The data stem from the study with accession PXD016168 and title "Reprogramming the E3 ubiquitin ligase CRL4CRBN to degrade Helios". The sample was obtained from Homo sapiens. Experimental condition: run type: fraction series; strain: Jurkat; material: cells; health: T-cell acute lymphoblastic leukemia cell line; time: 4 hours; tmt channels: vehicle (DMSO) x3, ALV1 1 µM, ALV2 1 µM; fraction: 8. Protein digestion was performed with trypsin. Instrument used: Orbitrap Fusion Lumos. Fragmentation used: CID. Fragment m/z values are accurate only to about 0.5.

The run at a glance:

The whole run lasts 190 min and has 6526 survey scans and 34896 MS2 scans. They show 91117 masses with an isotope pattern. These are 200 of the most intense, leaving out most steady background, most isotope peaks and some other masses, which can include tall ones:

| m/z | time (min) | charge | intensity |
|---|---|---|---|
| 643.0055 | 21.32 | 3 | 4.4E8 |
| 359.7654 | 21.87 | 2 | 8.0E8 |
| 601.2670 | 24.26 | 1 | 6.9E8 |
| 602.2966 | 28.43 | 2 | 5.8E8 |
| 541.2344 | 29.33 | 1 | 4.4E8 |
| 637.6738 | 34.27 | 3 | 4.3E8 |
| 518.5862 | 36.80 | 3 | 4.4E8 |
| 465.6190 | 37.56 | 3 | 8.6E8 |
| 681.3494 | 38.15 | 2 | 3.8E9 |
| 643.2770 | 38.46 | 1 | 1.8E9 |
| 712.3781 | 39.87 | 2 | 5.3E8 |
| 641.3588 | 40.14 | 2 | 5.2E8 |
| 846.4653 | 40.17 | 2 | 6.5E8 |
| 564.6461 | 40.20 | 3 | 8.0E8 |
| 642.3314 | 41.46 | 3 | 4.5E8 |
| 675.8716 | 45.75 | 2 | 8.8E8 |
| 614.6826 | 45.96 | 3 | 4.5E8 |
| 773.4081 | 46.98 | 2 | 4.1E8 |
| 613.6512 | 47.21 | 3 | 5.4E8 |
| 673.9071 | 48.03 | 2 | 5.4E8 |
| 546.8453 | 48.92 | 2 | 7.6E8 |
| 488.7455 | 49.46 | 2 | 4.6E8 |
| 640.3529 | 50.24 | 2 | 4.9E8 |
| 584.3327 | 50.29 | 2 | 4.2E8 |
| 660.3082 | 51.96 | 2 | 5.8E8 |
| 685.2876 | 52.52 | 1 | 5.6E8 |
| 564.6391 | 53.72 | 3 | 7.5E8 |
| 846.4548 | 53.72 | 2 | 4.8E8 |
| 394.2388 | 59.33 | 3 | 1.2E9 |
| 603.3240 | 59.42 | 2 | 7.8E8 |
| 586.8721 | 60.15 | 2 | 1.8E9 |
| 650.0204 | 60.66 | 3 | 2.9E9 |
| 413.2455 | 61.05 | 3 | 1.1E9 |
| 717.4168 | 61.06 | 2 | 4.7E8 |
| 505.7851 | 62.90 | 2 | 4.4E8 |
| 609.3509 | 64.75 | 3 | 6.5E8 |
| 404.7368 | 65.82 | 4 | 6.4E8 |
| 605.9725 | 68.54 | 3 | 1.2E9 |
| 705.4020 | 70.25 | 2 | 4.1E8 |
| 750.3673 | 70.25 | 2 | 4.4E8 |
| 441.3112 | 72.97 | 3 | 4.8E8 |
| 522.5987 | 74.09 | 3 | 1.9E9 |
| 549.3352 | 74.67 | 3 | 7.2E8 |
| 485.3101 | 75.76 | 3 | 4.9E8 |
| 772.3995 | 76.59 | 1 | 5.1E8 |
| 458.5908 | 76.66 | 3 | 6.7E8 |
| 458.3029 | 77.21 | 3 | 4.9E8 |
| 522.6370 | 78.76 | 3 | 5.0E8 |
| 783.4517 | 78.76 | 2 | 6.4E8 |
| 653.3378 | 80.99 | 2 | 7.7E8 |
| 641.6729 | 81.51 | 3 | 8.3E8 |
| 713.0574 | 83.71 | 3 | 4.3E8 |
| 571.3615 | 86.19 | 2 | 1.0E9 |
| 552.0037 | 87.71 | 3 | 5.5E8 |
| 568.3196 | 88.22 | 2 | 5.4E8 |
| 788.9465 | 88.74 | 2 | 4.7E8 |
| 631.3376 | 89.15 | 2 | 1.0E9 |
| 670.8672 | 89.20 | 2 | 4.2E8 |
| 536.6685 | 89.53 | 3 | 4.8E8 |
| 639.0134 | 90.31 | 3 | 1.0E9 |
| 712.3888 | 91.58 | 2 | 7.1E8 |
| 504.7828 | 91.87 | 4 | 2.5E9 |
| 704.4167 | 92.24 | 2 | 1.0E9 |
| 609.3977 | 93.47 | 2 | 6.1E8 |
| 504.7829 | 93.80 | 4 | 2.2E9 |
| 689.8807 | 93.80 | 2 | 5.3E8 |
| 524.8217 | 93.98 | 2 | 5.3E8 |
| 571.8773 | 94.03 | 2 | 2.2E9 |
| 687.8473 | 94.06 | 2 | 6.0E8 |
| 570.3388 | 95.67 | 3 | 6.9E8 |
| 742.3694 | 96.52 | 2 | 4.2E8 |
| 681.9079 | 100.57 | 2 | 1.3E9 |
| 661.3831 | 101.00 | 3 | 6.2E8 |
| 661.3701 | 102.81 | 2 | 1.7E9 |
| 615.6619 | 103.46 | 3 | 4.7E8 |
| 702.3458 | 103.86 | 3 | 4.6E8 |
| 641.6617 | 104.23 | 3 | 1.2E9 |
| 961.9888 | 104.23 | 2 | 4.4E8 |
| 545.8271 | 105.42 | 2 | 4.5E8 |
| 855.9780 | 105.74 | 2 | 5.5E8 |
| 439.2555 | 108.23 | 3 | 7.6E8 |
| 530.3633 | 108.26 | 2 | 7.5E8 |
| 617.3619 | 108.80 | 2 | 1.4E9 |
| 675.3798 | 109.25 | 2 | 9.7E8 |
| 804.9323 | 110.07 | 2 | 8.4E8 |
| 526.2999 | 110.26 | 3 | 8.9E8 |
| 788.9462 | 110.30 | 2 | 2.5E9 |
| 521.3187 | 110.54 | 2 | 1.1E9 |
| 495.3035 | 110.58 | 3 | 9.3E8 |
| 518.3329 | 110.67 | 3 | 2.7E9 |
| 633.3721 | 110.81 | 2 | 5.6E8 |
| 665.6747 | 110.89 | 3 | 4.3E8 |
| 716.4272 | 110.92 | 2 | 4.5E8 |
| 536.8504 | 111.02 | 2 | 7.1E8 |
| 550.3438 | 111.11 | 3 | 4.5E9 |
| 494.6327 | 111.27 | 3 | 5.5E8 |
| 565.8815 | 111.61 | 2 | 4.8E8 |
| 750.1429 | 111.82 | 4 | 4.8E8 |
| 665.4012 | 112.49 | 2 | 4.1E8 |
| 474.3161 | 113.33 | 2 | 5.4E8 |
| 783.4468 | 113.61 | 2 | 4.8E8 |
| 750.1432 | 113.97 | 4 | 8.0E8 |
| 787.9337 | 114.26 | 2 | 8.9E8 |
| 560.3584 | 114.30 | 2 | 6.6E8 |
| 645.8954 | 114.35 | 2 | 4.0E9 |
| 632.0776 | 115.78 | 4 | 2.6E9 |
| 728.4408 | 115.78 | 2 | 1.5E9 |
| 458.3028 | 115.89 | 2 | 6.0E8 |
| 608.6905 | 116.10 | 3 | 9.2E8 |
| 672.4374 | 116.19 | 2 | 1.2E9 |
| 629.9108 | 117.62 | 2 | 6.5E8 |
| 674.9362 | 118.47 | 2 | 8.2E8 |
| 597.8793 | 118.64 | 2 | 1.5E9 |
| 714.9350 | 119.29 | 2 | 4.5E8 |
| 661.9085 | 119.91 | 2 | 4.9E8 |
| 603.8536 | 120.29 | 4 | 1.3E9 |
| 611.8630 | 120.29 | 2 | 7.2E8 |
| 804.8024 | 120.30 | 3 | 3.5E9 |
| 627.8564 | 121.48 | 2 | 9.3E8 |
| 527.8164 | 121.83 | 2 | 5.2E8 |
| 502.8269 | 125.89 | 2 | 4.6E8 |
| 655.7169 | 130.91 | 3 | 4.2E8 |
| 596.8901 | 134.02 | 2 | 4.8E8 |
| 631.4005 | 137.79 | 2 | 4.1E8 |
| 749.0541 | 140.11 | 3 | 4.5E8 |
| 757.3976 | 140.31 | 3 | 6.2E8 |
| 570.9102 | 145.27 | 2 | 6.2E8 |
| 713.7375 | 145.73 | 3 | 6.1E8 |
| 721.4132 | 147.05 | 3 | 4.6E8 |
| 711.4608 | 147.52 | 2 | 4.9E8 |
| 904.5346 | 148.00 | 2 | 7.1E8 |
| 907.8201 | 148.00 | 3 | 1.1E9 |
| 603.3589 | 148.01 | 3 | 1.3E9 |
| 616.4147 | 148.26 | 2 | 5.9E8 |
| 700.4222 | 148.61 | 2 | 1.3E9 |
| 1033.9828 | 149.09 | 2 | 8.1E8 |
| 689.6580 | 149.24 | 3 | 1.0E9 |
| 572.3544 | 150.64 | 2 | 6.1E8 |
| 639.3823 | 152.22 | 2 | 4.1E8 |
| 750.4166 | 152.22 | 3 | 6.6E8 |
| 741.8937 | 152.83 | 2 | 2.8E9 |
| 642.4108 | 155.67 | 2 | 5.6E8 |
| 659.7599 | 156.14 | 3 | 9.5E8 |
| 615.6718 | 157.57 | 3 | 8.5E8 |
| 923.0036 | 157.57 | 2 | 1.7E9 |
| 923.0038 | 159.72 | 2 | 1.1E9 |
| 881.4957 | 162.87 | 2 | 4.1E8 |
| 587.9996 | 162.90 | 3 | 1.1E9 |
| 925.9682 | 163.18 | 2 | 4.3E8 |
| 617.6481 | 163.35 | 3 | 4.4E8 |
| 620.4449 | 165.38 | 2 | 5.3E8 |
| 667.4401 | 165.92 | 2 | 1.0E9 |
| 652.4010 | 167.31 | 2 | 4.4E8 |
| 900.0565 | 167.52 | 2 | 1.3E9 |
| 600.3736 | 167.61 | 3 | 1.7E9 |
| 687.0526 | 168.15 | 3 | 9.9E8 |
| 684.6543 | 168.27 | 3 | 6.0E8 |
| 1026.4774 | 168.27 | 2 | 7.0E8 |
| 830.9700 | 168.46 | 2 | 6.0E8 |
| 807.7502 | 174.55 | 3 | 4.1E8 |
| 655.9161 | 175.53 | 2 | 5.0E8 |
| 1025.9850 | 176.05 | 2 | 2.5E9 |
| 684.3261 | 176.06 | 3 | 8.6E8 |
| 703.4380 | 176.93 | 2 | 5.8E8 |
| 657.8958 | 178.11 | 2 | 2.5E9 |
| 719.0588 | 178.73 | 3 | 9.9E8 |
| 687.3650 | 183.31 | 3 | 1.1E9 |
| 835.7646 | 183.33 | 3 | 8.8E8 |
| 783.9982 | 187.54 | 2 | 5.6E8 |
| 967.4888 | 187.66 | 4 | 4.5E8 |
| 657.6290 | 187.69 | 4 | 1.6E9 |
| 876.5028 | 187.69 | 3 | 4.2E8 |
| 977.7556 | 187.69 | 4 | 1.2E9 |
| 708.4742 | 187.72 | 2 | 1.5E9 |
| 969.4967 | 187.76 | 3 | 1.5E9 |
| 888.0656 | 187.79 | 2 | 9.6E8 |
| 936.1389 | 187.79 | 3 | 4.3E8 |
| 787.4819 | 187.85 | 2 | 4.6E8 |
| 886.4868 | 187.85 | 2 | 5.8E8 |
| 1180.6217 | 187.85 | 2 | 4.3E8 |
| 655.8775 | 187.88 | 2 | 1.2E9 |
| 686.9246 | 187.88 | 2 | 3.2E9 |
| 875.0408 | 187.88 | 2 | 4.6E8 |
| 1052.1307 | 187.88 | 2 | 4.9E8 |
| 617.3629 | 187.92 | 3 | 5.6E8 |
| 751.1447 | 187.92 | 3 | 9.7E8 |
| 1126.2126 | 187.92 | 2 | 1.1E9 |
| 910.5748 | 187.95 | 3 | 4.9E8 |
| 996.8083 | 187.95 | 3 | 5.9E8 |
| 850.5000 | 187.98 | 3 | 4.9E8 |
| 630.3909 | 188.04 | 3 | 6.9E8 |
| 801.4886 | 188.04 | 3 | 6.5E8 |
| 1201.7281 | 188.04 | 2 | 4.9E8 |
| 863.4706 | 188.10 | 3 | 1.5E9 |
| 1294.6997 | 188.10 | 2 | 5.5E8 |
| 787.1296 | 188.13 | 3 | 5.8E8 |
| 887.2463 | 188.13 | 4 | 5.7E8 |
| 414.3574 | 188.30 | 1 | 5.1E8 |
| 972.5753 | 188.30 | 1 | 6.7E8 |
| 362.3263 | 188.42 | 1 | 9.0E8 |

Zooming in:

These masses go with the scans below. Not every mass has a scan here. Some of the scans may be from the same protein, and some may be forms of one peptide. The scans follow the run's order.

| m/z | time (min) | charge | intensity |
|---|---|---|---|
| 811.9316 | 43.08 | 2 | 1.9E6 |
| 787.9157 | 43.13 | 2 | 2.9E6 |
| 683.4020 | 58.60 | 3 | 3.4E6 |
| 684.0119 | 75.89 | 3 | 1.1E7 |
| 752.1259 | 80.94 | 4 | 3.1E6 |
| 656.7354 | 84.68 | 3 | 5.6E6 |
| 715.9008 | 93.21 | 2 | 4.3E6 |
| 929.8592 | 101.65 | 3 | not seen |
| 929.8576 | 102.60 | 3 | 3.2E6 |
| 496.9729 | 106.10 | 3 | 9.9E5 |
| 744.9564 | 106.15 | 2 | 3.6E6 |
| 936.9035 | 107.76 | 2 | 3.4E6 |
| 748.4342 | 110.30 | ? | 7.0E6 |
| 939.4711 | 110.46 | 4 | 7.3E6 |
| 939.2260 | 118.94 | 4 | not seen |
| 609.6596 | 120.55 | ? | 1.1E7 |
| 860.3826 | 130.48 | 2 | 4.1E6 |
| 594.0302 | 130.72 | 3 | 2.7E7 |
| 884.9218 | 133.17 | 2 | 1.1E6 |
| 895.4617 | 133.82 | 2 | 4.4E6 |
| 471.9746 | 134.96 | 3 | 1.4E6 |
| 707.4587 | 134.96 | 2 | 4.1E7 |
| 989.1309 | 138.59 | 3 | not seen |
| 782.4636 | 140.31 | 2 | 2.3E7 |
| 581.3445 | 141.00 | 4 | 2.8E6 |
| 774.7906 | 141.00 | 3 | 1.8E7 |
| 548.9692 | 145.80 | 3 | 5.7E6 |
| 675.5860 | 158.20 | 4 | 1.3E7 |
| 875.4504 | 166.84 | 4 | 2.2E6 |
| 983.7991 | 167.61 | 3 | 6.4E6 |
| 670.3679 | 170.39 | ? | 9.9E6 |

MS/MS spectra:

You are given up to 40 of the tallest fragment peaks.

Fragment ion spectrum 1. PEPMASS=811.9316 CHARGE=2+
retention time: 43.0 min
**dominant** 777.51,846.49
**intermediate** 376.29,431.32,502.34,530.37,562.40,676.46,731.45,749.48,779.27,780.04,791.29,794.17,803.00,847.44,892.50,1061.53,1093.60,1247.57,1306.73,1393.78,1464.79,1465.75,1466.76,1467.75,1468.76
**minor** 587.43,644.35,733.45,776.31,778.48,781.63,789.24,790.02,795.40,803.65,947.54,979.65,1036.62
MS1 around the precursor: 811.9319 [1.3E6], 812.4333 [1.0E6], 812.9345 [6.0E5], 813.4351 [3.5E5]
Proposed peptide: [+229.1629]-SGGVGGSN[+0.9840]TNWK[+229.1629] 99%
Assignments:
376.29	y1
431.32	b3
502.34	a4
530.37	b4
562.40	y2
587.43	b5
644.35	b6
676.46	y3
731.45	b7
777.51	y4
778.48	y4 13C
803.00	precursor-H2O(2+)
846.49	b8
847.44	b8 13C
892.50	y5
947.54	b9
979.65	y6
1036.62	y7
1061.53	b10
1093.60	y8
1247.57	b11
1306.73	y11

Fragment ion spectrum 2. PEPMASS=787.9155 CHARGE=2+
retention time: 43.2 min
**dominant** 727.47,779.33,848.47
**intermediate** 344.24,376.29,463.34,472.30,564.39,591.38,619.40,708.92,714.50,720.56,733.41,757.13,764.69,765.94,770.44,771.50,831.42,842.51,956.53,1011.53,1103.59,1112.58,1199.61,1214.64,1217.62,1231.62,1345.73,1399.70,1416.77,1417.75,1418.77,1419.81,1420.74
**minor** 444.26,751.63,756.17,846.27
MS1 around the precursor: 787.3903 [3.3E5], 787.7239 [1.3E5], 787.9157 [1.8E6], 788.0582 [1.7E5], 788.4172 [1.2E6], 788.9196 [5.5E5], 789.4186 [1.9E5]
Proposed peptide: [+229.1629]-NQFNDYTSK[+229.1629] 99%
Assignments:
344.24	b1
376.29	y1
444.26	a2
463.34	y2
472.30	b2
564.39	y3
591.38	a3
619.40	b3
727.47	y4
733.41	b4
779.33	precursor-H2O(2+)
831.42	b5-NH3
842.51	y5
848.47	b5
956.53	y6
1011.53	b6
1103.59	y7
1112.58	b7
1199.61	b8
1214.64	y8-NH3
1231.62	y8

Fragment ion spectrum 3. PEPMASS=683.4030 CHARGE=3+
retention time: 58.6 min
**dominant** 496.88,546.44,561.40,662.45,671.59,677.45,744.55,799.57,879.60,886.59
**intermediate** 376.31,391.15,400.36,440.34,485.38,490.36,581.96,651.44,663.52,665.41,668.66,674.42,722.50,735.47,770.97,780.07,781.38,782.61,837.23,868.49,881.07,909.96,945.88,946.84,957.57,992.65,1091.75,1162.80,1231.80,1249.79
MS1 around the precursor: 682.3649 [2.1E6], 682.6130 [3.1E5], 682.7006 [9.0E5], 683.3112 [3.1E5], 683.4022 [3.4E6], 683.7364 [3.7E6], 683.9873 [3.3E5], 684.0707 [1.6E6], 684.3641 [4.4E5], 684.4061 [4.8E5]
Proposed peptide: [+229.1629]-PASPTPVIVASHTANK[+229.1629] 99%
Assignments:
376.31	y1
400.36	y5(2+)
440.34	b7(2+)
485.38	b3
490.36	y2
496.88	b8(2+)
546.44	b9(2+)
561.40	y3
581.96	b10(2+)
662.45	y4
663.52	y4 13C
665.41	b5-H2O
674.42	y11-H2O(2+)
677.45	precursor-H2O(3+)
735.47	b13-H2O(2+)
744.55	b13(2+)
770.97	b14-H2O(2+)
780.07	b14(2+)
782.61	y13(2+)
799.57	y5
837.23	b15(2+)
868.49	y6-H2O
879.60	b7
886.59	y6
957.57	y7
992.65	b8
1091.75	b9
1162.80	b10
1231.80	b11-H2O
1249.79	b11

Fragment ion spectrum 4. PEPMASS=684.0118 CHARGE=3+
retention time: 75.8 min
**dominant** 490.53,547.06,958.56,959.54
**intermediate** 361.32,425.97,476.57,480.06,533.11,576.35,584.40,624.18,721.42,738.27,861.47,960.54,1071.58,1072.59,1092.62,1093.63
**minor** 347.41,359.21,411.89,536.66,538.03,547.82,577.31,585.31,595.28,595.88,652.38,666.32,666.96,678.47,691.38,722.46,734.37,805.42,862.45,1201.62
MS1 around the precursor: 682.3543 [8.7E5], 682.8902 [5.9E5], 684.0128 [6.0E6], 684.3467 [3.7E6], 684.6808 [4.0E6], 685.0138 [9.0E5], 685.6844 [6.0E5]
Proposed peptide: [+229.1629]-EPQHEELPGLDSQWR 99%
Assignments:
359.21	b1
425.97	b5(2+)
480.06	y8(2+)
490.53	b6(2+)
547.06	b7(2+)
576.35	y4
577.31	y4 13C
584.40	b3
585.31	b3 13C
595.28	b8(2+)
691.38	y5
721.42	b4
722.46	b4 13C
861.47	y7
958.56	y8
1071.58	y9
1092.62	b7

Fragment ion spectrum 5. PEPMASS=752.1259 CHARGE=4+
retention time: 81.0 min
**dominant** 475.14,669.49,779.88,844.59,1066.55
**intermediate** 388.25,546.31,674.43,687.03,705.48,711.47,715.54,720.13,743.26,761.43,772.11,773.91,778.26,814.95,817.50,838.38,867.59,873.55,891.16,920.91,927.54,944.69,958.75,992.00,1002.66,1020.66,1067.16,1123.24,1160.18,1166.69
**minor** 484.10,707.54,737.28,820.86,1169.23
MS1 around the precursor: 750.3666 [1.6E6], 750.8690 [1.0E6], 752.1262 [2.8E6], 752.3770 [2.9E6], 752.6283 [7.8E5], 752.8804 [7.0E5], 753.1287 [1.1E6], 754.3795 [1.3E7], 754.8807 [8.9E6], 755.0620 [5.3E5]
Proposed peptide: [+229.1629]-ATAPVPTVGEGYGYGHESELSQASAAAR 99%
Assignments:
388.25	y4
475.14	y5
546.31	y6
669.49	b5
674.43	y7
707.54	y14(2+)
761.43	y8
779.88	y23(3+) or y15-H2O(2+)
817.50	y16(2+)
867.59	b7
927.54	y18(2+)
958.75	b17(2+)
992.00	y19(2+)
1020.66	y20(2+)
1066.55	b19(2+)
1123.24	b20(2+)
1160.18	y23-H2O(2+)
1166.69	b21(2+)
1169.23	y23(2+)

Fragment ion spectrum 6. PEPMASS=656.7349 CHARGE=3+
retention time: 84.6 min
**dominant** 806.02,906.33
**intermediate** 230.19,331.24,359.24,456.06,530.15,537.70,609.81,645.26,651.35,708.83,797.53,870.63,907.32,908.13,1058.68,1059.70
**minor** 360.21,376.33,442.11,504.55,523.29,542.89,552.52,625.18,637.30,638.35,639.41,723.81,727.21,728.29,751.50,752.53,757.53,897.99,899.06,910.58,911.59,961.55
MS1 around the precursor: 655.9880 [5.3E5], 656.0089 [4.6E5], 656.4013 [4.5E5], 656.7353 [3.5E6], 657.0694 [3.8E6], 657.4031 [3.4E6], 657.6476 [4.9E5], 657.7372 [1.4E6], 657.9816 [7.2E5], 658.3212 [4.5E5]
Proposed peptide: [+229.1629]-EPPK[+229.1629]PPLNNFK[+229.1629] 99%
Assignments:
331.24	a1
359.24	b1
360.21	b1 13C
376.33	y1
456.06	b4(2+)
504.55	b5(2+)
523.29	y2
530.15	y7(2+)
537.70	y10(3+)
637.30	y3
751.50	y4
910.58	b4
961.55	y6
1058.68	y7

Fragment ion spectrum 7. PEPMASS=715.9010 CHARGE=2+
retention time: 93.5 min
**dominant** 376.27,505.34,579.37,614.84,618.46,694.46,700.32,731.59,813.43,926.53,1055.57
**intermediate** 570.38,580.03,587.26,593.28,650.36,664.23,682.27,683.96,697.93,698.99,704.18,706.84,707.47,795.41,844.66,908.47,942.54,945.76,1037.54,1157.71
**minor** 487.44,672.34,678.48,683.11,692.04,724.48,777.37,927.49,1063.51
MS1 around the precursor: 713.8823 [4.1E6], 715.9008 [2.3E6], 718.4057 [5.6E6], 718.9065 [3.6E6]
Proposed peptide: SDAPDTLLLEK[+229.1629] 99%
Assignments:
376.27	y1
487.44	y2-H2O
505.34	y2
579.37	y8(2+)
587.26	b6
614.84	y9(2+)
618.46	y3
682.27	b7-H2O
683.11	b7-H2O 13C
700.32	b7
706.84	precursor-H2O(2+)
731.59	y4
795.41	b8-H2O
813.43	b8
844.66	y5
908.47	b9-H2O
926.53	b9
927.49	b9 13C
945.76	y6
1037.54	b10-H2O
1055.57	b10
1157.71	y8

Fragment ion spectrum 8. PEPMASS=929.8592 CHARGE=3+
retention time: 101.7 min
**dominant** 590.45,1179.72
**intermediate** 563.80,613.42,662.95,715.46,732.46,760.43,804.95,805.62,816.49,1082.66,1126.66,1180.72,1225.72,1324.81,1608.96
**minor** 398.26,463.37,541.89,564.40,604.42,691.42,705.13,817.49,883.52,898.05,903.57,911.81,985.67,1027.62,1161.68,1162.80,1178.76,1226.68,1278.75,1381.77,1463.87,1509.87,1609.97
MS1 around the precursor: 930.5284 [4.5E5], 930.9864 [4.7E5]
Proposed peptide: [+229.1629]-PAPGYTPNVVVGQVPPGTNHISK[+229.1629] 99%
Assignments:
398.26	b2
463.37	y2
541.89	y8(2+)
563.80	b9(2+)
590.45	y9(2+)
613.42	b10(2+)
662.95	b11(2+)
691.42	b12(2+)
715.46	b5
732.46	y12(2+)
804.95	b14(2+)
816.49	b6
817.49	b6 13C
985.67	y7
1027.62	b8
1082.66	y8
1126.66	b9
1161.68	y9-H2O
1179.72	y9
1180.72	y9 13C
1225.72	b10
1226.68	b10 13C
1278.75	y10
1324.81	b11
1381.77	b12
1463.87	y12
1509.87	b13
1608.96	b14
1609.97	b14 13C

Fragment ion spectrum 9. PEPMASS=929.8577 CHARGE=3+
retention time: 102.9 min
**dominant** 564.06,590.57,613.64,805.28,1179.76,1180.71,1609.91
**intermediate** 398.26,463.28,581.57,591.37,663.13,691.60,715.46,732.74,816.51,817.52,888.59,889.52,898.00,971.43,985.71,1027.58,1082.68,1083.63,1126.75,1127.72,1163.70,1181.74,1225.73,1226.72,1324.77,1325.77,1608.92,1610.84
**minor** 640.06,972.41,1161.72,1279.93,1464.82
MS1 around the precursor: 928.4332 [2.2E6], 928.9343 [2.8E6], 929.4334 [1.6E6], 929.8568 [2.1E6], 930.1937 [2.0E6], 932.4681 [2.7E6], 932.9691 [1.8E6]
The same precursor as scan 8. Recurring here: scan 8's b14, b14(2+), y2, y7, y8, y9, y9(2+) and y12(2+).
Proposed peptide: [+229.1629]-PAPGYTPNVVVGQVPPGTNHISK[+229.1629] 99%
Assignments:
398.26	b2
463.28	y2
564.06	b9(2+)
590.57	y9(2+)
613.64	b10(2+)
640.06	y10(2+)
663.13	b11(2+)
691.60	b12(2+)
715.46	b5
732.74	y12(2+)
805.28	b14(2+)
816.51	b6
817.52	b6 13C
985.71	y7
1027.58	b8
1082.68	y8
1126.75	b9
1127.72	b9 13C
1161.72	y9-H2O
1179.76	y9
1180.71	y9 13C
1225.73	b10
1226.72	b10 13C
1324.77	b11
1608.92	b14

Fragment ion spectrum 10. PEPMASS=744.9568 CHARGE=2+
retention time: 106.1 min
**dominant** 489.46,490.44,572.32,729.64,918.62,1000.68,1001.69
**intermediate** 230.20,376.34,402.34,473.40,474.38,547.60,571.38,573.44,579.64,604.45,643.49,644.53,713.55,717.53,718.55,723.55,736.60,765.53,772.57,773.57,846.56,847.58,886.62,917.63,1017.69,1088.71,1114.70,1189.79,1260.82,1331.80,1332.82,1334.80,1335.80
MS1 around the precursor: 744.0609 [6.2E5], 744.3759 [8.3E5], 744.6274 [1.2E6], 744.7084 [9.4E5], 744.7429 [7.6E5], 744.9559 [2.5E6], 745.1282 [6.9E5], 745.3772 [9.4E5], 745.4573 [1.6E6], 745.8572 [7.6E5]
Proposed peptide: [+229.1629]-ATAVAELDLK[+229.1629] 99%
Assignments:
376.34	y1
402.34	b2
473.40	b3
474.38	b3 13C
489.46	y2
572.32	b4
573.44	b4 13C
604.45	y3
643.49	b5
717.53	y4
772.57	b6
846.56	y5
917.63	y6
1000.68	b8

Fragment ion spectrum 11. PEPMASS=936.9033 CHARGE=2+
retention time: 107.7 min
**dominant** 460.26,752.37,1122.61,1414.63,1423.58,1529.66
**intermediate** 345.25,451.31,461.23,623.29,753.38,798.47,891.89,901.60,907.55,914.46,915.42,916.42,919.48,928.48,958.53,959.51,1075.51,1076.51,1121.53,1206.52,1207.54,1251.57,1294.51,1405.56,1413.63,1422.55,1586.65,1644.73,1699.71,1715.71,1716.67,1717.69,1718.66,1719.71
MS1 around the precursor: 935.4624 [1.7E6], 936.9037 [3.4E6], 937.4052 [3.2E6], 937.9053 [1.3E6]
Proposed peptide: [+229.1629]-DDYEYC[+57.0215]MSEYLR 99%
Assignments:
345.25	b1
451.31	y3
460.26	b2
461.23	b2 13C
623.29	b3
752.37	b4
753.38	b4 13C
798.47	y6
915.42	b5
958.53	y7
1075.51	b6
1121.53	y8
1206.52	b7
1413.63	y10
1422.55	b9

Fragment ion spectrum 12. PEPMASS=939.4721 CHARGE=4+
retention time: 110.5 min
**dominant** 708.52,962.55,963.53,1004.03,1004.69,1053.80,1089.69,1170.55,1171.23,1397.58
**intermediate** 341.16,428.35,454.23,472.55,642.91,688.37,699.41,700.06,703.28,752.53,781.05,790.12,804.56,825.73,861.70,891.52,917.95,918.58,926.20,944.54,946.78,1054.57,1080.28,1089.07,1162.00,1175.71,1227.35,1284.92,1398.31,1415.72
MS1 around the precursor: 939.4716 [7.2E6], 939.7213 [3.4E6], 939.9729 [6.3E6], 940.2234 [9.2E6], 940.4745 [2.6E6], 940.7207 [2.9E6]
Proposed peptide: [+229.1629]-SNGTNTSAPQDIYAVN[+0.9840]GIAFHPVHGTLATVGSDGR 80%
Assignments:
703.28	b5
708.52	b12(2+)
752.53	y15(2+)
781.05	y23(3+)
790.12	b13(2+)
804.56	b6
825.73	b14(2+) or y16(2+)
861.70	y17(2+)
891.52	b7
917.95	y18(2+)
926.20	y27-H2O(3+) or y27-NH3(3+)
944.54	b8-H2O
946.78	y19(2+)
962.55	b8
963.53	b8 13C
1004.03	y20(2+)
1053.80	y21(2+)
1080.28	y22-H2O(2+)
1089.07	y22(2+) or b30(3+)
1170.55	y12
1227.35	y24(2+)
1284.92	y25(2+)
1397.58	y27(2+)
1415.72	b12

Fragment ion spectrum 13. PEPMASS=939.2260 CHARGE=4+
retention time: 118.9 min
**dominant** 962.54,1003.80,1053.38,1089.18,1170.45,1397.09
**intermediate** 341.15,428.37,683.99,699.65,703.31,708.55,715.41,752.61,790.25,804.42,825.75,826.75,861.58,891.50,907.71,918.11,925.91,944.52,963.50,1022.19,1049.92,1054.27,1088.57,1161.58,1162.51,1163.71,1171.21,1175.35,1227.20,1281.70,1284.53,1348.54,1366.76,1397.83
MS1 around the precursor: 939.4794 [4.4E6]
Proposed peptide: [+229.1629]-SNGTNTSAPQDIYAVNGIAFHPVHGTLATVGSDGR 99%
Assignments:
683.99	y14(2+)
703.31	b5
708.55	b12(2+)
752.61	y15(2+)
804.42	b6
861.58	y17(2+)
891.50	b7
918.11	y18(2+)
944.52	b8-H2O
962.54	b8
963.50	b8 13C
1003.80	y20(2+)
1022.19	b28(3+)
1053.38	y21(2+)
1088.57	y22(2+)
1161.58	y23-NH3(2+) or y23-H2O(2+)
1170.45	y23(2+) or y12
1175.35	b33(3+)
1348.54	y26(2+)
1366.76	y14
1397.09	y27(2+)

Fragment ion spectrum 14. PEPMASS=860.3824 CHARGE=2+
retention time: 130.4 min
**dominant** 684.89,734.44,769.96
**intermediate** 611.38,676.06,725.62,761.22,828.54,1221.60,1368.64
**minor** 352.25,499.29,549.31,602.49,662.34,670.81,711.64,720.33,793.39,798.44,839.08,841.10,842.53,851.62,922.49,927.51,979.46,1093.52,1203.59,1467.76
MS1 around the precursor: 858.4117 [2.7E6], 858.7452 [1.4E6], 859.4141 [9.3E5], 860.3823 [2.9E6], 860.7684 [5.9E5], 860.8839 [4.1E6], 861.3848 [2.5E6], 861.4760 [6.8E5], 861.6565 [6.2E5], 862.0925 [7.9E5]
Proposed peptide: [+229.1629]-GMMDEEGNQFVAY 90%
Assignments:
352.25	y3
499.29	y4
549.31	b3
793.39	b5
798.44	y7
922.49	b6
927.51	y8
979.46	b7
1093.52	b8
1203.59	b9-H2O
1221.60	b9
1368.64	b10
1467.76	b11

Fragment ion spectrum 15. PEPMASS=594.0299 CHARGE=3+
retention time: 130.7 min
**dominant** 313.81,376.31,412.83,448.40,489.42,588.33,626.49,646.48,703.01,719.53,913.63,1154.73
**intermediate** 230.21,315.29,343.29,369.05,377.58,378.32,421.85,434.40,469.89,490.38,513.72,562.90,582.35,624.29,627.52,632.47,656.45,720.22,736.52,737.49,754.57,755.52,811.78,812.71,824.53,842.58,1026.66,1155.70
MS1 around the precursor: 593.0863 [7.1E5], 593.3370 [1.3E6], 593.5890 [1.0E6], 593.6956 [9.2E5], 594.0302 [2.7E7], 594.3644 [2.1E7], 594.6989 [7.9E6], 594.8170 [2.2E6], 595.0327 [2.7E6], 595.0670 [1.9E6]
Proposed peptide: [+229.1629]-LPSEVSALQHLK[+229.1629] 99%
Assignments:
313.81	y6(3+) or y3(2+)
315.29	a1
343.29	b1
376.31	y1
412.83	b6-H2O(2+)
421.85	b6(2+)
434.40	y5(2+)
448.40	b7-H2O(2+)
469.89	y6(2+)
489.42	y2
490.38	y2 13C
513.72	y7(2+) or b8(2+)
562.90	y8(2+)
588.33	precursor-H2O(3+)
626.49	y3
646.48	b10(2+)
656.45	b4
703.01	b11(2+)
719.53	y11(2+)
736.52	y4-H2O
737.49	b5-H2O or y4-NH3
754.57	y4
824.53	b6-H2O
842.58	b6
913.63	b7
1026.66	b8
1154.73	b9
1155.70	b9 13C

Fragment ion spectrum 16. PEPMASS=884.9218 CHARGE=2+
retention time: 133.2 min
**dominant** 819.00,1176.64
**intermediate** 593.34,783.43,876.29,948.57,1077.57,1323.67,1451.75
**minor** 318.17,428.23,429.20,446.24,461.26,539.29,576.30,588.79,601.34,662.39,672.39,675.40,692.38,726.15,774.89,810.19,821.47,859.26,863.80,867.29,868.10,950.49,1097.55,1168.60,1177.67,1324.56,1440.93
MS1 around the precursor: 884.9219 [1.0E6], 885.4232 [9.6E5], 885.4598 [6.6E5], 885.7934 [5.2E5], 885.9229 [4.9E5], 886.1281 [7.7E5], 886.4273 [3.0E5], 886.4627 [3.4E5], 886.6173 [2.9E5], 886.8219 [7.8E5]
Proposed peptide: [+229.1629]-NEQAFEEVFQNAN 99%
Assignments:
318.17	y3
428.23	y4-H2O
429.20	y4-NH3
446.24	y4
576.30	y5-NH3
593.34	y5
601.34	b3
672.39	b4
675.40	y6-NH3
692.38	y6
821.47	y7
948.57	b6
950.49	y8
1077.57	b7
1097.55	y9
1168.60	y10
1176.64	b8
1177.67	b8 13C
1323.67	b9
1324.56	b9 13C
1451.75	b10

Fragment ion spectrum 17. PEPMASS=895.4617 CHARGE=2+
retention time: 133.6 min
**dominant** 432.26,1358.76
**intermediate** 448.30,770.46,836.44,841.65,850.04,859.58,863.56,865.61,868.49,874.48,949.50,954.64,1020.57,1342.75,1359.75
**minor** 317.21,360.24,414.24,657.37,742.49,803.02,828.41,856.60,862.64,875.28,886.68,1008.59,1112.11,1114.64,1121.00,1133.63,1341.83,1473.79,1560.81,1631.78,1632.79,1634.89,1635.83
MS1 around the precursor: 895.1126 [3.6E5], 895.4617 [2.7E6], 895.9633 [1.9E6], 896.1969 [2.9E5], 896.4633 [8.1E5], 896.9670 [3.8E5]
Proposed peptide: [+229.1629]-SDPQIAIC[+57.0215]LDC[+57.0215]LR 99%
Assignments:
317.21	b1
414.24	b2-H2O
432.26	b2
448.30	y3
657.37	b4
742.49	a5
770.46	b5
836.44	y6
841.65	b6
886.68	precursor-H2O(2+)
949.50	y7
954.64	b7
1020.57	y8
1114.64	b8
1133.63	y9
1341.83	y11-NH3
1342.75	b10
1358.76	y11
1359.75	y11 13C
1473.79	y12

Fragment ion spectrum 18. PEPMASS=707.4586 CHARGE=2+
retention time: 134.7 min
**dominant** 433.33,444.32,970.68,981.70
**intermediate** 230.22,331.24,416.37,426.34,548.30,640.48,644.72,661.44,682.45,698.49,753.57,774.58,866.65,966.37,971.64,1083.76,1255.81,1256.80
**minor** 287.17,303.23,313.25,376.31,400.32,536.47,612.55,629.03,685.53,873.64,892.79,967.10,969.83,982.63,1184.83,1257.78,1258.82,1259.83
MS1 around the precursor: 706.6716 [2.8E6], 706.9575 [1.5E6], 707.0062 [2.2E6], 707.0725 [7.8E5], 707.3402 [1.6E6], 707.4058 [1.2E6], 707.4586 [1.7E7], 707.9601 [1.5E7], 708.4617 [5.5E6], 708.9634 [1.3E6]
Proposed peptide: [+229.1629]-TIPVILDGK[+229.1629] 99%
Assignments:
303.23	a1
331.24	b1
376.31	y1
416.37	a2 or y2-NH3
426.34	b2-H2O
433.33	y2
444.32	b2
548.30	y3
612.55	a4
640.48	b4
661.44	y4
698.49	precursor-H2O(2+)
753.57	b5
774.58	y5
866.65	b6
873.64	y6
970.68	y7
971.64	y7 13C
981.70	b7
982.63	b7 13C
1083.76	y8

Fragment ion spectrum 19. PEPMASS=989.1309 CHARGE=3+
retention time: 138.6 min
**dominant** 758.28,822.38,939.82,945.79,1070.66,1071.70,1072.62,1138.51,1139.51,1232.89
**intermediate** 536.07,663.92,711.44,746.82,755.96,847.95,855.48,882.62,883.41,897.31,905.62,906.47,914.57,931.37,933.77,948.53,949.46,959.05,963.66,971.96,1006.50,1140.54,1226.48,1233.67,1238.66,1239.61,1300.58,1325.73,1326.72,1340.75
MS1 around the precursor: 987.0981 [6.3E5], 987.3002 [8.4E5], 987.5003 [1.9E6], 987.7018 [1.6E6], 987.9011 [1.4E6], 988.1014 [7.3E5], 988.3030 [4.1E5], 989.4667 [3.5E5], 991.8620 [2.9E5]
Proposed peptide: [+229.1629]-LLSPAGSSGAPASPAC[+57.0215]SSPPSSEFM[+15.9949]DVN 60%
Assignments:
536.07	b10(2+)
711.44	b5
855.48	b7
905.62	b18-H2O(2+)
914.57	b18(2+) or a8
1070.66	b10
1138.51	y10
1238.66	b12
1325.73	b13
1326.72	b13 13C

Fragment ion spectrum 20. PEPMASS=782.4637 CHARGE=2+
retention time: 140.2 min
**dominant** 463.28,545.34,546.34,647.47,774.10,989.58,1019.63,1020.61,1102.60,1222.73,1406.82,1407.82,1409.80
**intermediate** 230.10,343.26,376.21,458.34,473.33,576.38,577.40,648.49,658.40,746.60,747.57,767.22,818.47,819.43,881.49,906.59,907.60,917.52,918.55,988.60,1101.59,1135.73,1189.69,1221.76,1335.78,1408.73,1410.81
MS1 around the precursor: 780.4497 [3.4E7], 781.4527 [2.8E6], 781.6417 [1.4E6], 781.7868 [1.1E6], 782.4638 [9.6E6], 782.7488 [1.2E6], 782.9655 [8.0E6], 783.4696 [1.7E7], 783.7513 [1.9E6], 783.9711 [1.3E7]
Proposed peptide: [+229.1629]-ISDLC[+57.0215]VALSK[+229.1629] 99%
Assignments:
343.26	b1
376.21	y1
463.28	y2
545.34	b3
576.38	y3
647.47	y4
658.40	b4
746.60	y5
818.47	b5
906.59	y6
917.52	b6
988.60	b7
1019.63	y7
1101.59	b8
1221.76	y9

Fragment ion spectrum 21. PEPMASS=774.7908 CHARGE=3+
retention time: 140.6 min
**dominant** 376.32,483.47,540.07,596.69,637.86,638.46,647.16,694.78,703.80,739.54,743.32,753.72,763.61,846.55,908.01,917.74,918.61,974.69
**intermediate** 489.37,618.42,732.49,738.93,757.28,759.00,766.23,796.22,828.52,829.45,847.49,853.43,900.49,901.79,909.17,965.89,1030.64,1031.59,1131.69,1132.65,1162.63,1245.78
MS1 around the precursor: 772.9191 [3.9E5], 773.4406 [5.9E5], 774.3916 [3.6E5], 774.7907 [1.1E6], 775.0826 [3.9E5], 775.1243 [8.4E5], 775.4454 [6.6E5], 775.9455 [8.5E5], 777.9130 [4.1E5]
Proposed peptide: [+229.1629]-NVSGQIHLITLANNELK[+229.1629] 99%
Assignments:
376.32	y1
483.47	b7(2+)
489.37	y2
540.07	b8(2+)
596.69	b9(2+)
618.42	y3
647.16	b10(2+)
703.80	b11(2+)
732.49	y4
738.93	b12(2+) or y11-H2O(2+)
796.22	b13(2+)
828.52	b6
829.45	y5-NH3
846.55	y5
847.49	y5 13C
853.43	b14(2+)
900.49	y6-NH3
917.74	b15(2+)
1030.64	y7
1031.59	y7 13C
1131.69	y8
1132.65	y8 13C

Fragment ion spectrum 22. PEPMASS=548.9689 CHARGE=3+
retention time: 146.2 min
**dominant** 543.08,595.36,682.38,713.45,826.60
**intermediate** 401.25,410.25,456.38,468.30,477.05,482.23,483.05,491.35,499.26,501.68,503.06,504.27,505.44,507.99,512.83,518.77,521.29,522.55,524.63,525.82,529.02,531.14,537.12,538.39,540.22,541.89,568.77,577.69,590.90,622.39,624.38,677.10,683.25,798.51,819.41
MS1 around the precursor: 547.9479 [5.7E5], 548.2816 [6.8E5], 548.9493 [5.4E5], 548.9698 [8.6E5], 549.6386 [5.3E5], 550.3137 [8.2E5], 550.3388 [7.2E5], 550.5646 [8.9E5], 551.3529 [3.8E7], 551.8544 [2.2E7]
Proposed peptide: [+229.1629]-LLPC[+57.0215]LHSFC[+57.0215]LR 99%
Assignments:
410.25	y6(2+)
456.38	b2
482.23	b6(2+)
525.82	b7(2+)
543.08	precursor-H2O(3+)
595.36	y4
682.38	y5
683.25	y5 13C
713.45	b4
819.41	y6
826.60	b5

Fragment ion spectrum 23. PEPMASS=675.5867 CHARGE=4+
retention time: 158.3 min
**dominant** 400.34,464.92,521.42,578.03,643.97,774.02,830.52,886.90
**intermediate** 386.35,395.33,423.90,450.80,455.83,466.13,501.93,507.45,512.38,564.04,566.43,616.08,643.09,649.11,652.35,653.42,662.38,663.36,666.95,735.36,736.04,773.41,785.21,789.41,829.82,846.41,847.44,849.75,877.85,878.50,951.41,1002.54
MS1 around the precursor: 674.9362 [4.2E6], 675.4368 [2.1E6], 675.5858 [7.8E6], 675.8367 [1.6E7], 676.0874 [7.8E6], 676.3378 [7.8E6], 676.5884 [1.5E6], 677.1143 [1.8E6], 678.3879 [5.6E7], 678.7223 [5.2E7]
Proposed peptide: [+229.1629]-YPGDHELLWEVEGVGHWYQR 99%
Assignments:
395.33	y5(2+)
400.34	b5(2+)
423.90	y6(2+)
464.92	b6(2+)
501.93	y8(2+)
521.42	b7(2+)
566.43	y9(2+)
578.03	b8(2+)
616.08	y10(2+)
652.35	y4
653.42	y4 13C
662.38	b4
663.36	b4 13C
735.36	b10(2+)
773.41	y12(2+)
785.21	b11(2+)
789.41	y5
829.82	y13(2+)
846.41	y6
847.44	y6 13C
849.75	b12(2+)
886.90	y14(2+)
951.41	y15(2+)
1002.54	y8

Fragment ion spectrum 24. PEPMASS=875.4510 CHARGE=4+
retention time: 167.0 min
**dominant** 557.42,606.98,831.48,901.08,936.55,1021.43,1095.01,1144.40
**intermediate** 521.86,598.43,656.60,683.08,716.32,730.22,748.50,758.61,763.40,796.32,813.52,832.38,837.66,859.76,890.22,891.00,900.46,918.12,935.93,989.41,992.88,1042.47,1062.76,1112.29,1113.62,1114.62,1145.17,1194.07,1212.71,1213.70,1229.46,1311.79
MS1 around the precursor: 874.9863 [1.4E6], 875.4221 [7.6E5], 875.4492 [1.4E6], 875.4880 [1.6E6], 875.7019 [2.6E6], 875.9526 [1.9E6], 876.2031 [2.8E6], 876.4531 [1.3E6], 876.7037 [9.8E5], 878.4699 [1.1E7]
Proposed peptide: [+229.1629]-GIQTSDPNAVVM[+15.9949]GLAPEHFHYQILNQAFR 90%
Assignments:
521.86	b8(2+)
557.42	b9(2+)
606.98	b10(2+)
716.32	b5
730.22	y18(3+) or b12(2+)
748.50	y6
758.61	b13(2+)
763.40	y19(3+)
796.32	y20(3+)
813.52	b6-H2O
831.48	b6
832.38	b6 13C
837.66	b21(3+)
900.46	y14(2+) or a7
918.12	b23(3+)
935.93	y15(2+)
989.41	y8
992.88	y16(2+)
1021.43	y17(2+)
1042.47	b8
1095.01	y18(2+)
1113.62	b9
1114.62	b9 13C
1144.40	y19(2+)
1194.07	y20(2+)
1212.71	b10
1213.70	b10 13C
1229.46	y21(2+)
1311.79	b11

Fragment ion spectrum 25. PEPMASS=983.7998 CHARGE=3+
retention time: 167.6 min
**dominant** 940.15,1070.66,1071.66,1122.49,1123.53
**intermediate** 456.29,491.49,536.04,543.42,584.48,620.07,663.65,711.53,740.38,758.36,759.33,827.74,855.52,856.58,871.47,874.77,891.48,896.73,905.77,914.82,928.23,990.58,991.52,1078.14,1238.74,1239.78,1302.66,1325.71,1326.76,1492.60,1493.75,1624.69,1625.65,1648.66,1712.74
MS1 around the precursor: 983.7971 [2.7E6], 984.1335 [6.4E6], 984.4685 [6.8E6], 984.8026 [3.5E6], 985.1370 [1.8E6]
Proposed peptide: [+229.1629]-LLSPAGSSGAPASPAC[+57.0215]SSPPSSEFMDVN 90%
Assignments:
456.29	b2
536.04	b10(2+)
543.42	b3
584.48	b11(2+)
620.07	b12(2+)
663.65	b13(2+)
711.53	b5
827.74	b16(2+)
855.52	b7
905.77	b18-H2O(2+)
914.82	b18(2+)
928.23	y8
1070.66	b10
1071.66	b10 13C
1122.49	y10
1123.53	y10 13C
1238.74	b12
1239.78	b12 13C
1325.71	b13
1326.76	b13 13C
1493.75	b15
1624.69	y15

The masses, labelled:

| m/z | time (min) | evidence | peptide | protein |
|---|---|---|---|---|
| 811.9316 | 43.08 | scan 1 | [+229.1629]-SGGVGGSN[+0.9840]TNWK[+229.1629] | RPA1 |
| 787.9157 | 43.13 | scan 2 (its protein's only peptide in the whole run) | [+229.1629]-NQFNDYTSK[+229.1629] | BCHE (rests on one peptide) |
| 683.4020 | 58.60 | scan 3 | [+229.1629]-PASPTPVIVASHTANK[+229.1629] | COPB2 |
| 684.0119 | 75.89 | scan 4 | [+229.1629]-EPQHEELPGLDSQWR | USP11 |
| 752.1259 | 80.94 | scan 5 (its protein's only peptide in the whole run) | [+229.1629]-ATAPVPTVGEGYGYGHESELSQASAAAR | RBM4 (rests on one peptide) |
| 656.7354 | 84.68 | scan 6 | [+229.1629]-EPPK[+229.1629]PPLNNFK[+229.1629] | SCML2 |
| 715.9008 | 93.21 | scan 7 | SDAPDTLLLEK[+229.1629] | RABGGTB |
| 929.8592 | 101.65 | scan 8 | [+229.1629]-PAPGYTPNVVVGQVPPGTNHISK[+229.1629] | TRIM33 |
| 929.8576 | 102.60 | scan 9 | [+229.1629]-PAPGYTPNVVVGQVPPGTNHISK[+229.1629] | TRIM33 |
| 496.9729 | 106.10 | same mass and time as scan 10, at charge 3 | [+229.1629]-ATAVAELDLK[+229.1629] | RASA2 |
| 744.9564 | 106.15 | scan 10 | [+229.1629]-ATAVAELDLK[+229.1629] | RASA2 |
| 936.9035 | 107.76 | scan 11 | [+229.1629]-DDYEYC[+57.0215]MSEYLR | RABGGTB |
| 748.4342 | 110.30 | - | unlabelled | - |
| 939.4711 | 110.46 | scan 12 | [+229.1629]-SNGTNTSAPQDIYAVN[+0.9840]GIAFHPVHGTLATVGSDGR (uncertain) | RAE1, if the peptide is right |
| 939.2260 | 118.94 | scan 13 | [+229.1629]-SNGTNTSAPQDIYAVNGIAFHPVHGTLATVGSDGR | RAE1 |
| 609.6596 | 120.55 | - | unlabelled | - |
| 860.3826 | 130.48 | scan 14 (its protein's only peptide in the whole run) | [+229.1629]-GMMDEEGNQFVAY | PAF1 (rests on one peptide) |
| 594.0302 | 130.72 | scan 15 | [+229.1629]-LPSEVSALQHLK[+229.1629] | LRRC20 |
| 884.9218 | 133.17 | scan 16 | [+229.1629]-NEQAFEEVFQNAN | RPA1 |
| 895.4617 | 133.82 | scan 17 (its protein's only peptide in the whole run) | [+229.1629]-SDPQIAIC[+57.0215]LDC[+57.0215]LR | PCGF5 (rests on one peptide) |
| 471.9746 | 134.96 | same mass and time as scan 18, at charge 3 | [+229.1629]-TIPVILDGK[+229.1629] | DDX54 |
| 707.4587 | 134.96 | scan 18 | [+229.1629]-TIPVILDGK[+229.1629] | DDX54 |
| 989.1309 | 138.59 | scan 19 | [+229.1629]-LLSPAGSSGAPASPAC[+57.0215]SSPPSSEFM[+15.9949]DVN (uncertain) | USP11, if the peptide is right |
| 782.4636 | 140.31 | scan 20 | [+229.1629]-ISDLC[+57.0215]VALSK[+229.1629] | USP11 |
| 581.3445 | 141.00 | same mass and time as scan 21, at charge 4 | [+229.1629]-NVSGQIHLITLANNELK[+229.1629] | LRRC20 |
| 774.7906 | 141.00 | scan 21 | [+229.1629]-NVSGQIHLITLANNELK[+229.1629] | LRRC20 |
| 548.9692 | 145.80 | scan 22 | [+229.1629]-LLPC[+57.0215]LHSFC[+57.0215]LR | TRIM33 |
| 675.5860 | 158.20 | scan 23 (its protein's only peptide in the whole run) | [+229.1629]-YPGDHELLWEVEGVGHWYQR | FAM169A (rests on one peptide) |
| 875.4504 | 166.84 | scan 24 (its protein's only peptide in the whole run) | [+229.1629]-GIQTSDPNAVVM[+15.9949]GLAPEHFHYQILNQAFR | HDHD2 (rests on one peptide) |
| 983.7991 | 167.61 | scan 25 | [+229.1629]-LLSPAGSSGAPASPAC[+57.0215]SSPPSSEFMDVN | USP11 |
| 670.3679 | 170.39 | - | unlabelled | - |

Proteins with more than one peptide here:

- Scans 1 and 16: 2 peptides of Replication protein A 70 kDa DNA-binding subunit (RPA1, P27694). These scans cover residues 432-443 and 554-566 of its 616 residues.
- Scans 4, 20 and 25: 3 peptides of Ubiquitin carboxyl-terminal hydrolase 11 (USP11, P51784). These scans cover residues 69-83, 522-531 and 936-963 of its 963 residues. Scan 19 may belong here too.
- Scans 7 and 11: 2 peptides of Geranylgeranyl transferase type-2 subunit beta (RABGGTB, P53611). These scans cover residues 12-22 and 35-46 of its 331 residues.
- Scans 8, 9 and 22: 2 peptides of E3 ubiquitin-protein ligase TRIM33 (TRIM33, Q9UPN9). These scans cover residues 142-152 and 482-504 of its 1127 residues.
- Scans 15 and 21: 2 peptides of Leucine-rich repeat-containing protein 20 (LRRC20, Q8TCA0). These scans cover residues 47-63 and 89-100 of its 184 residues.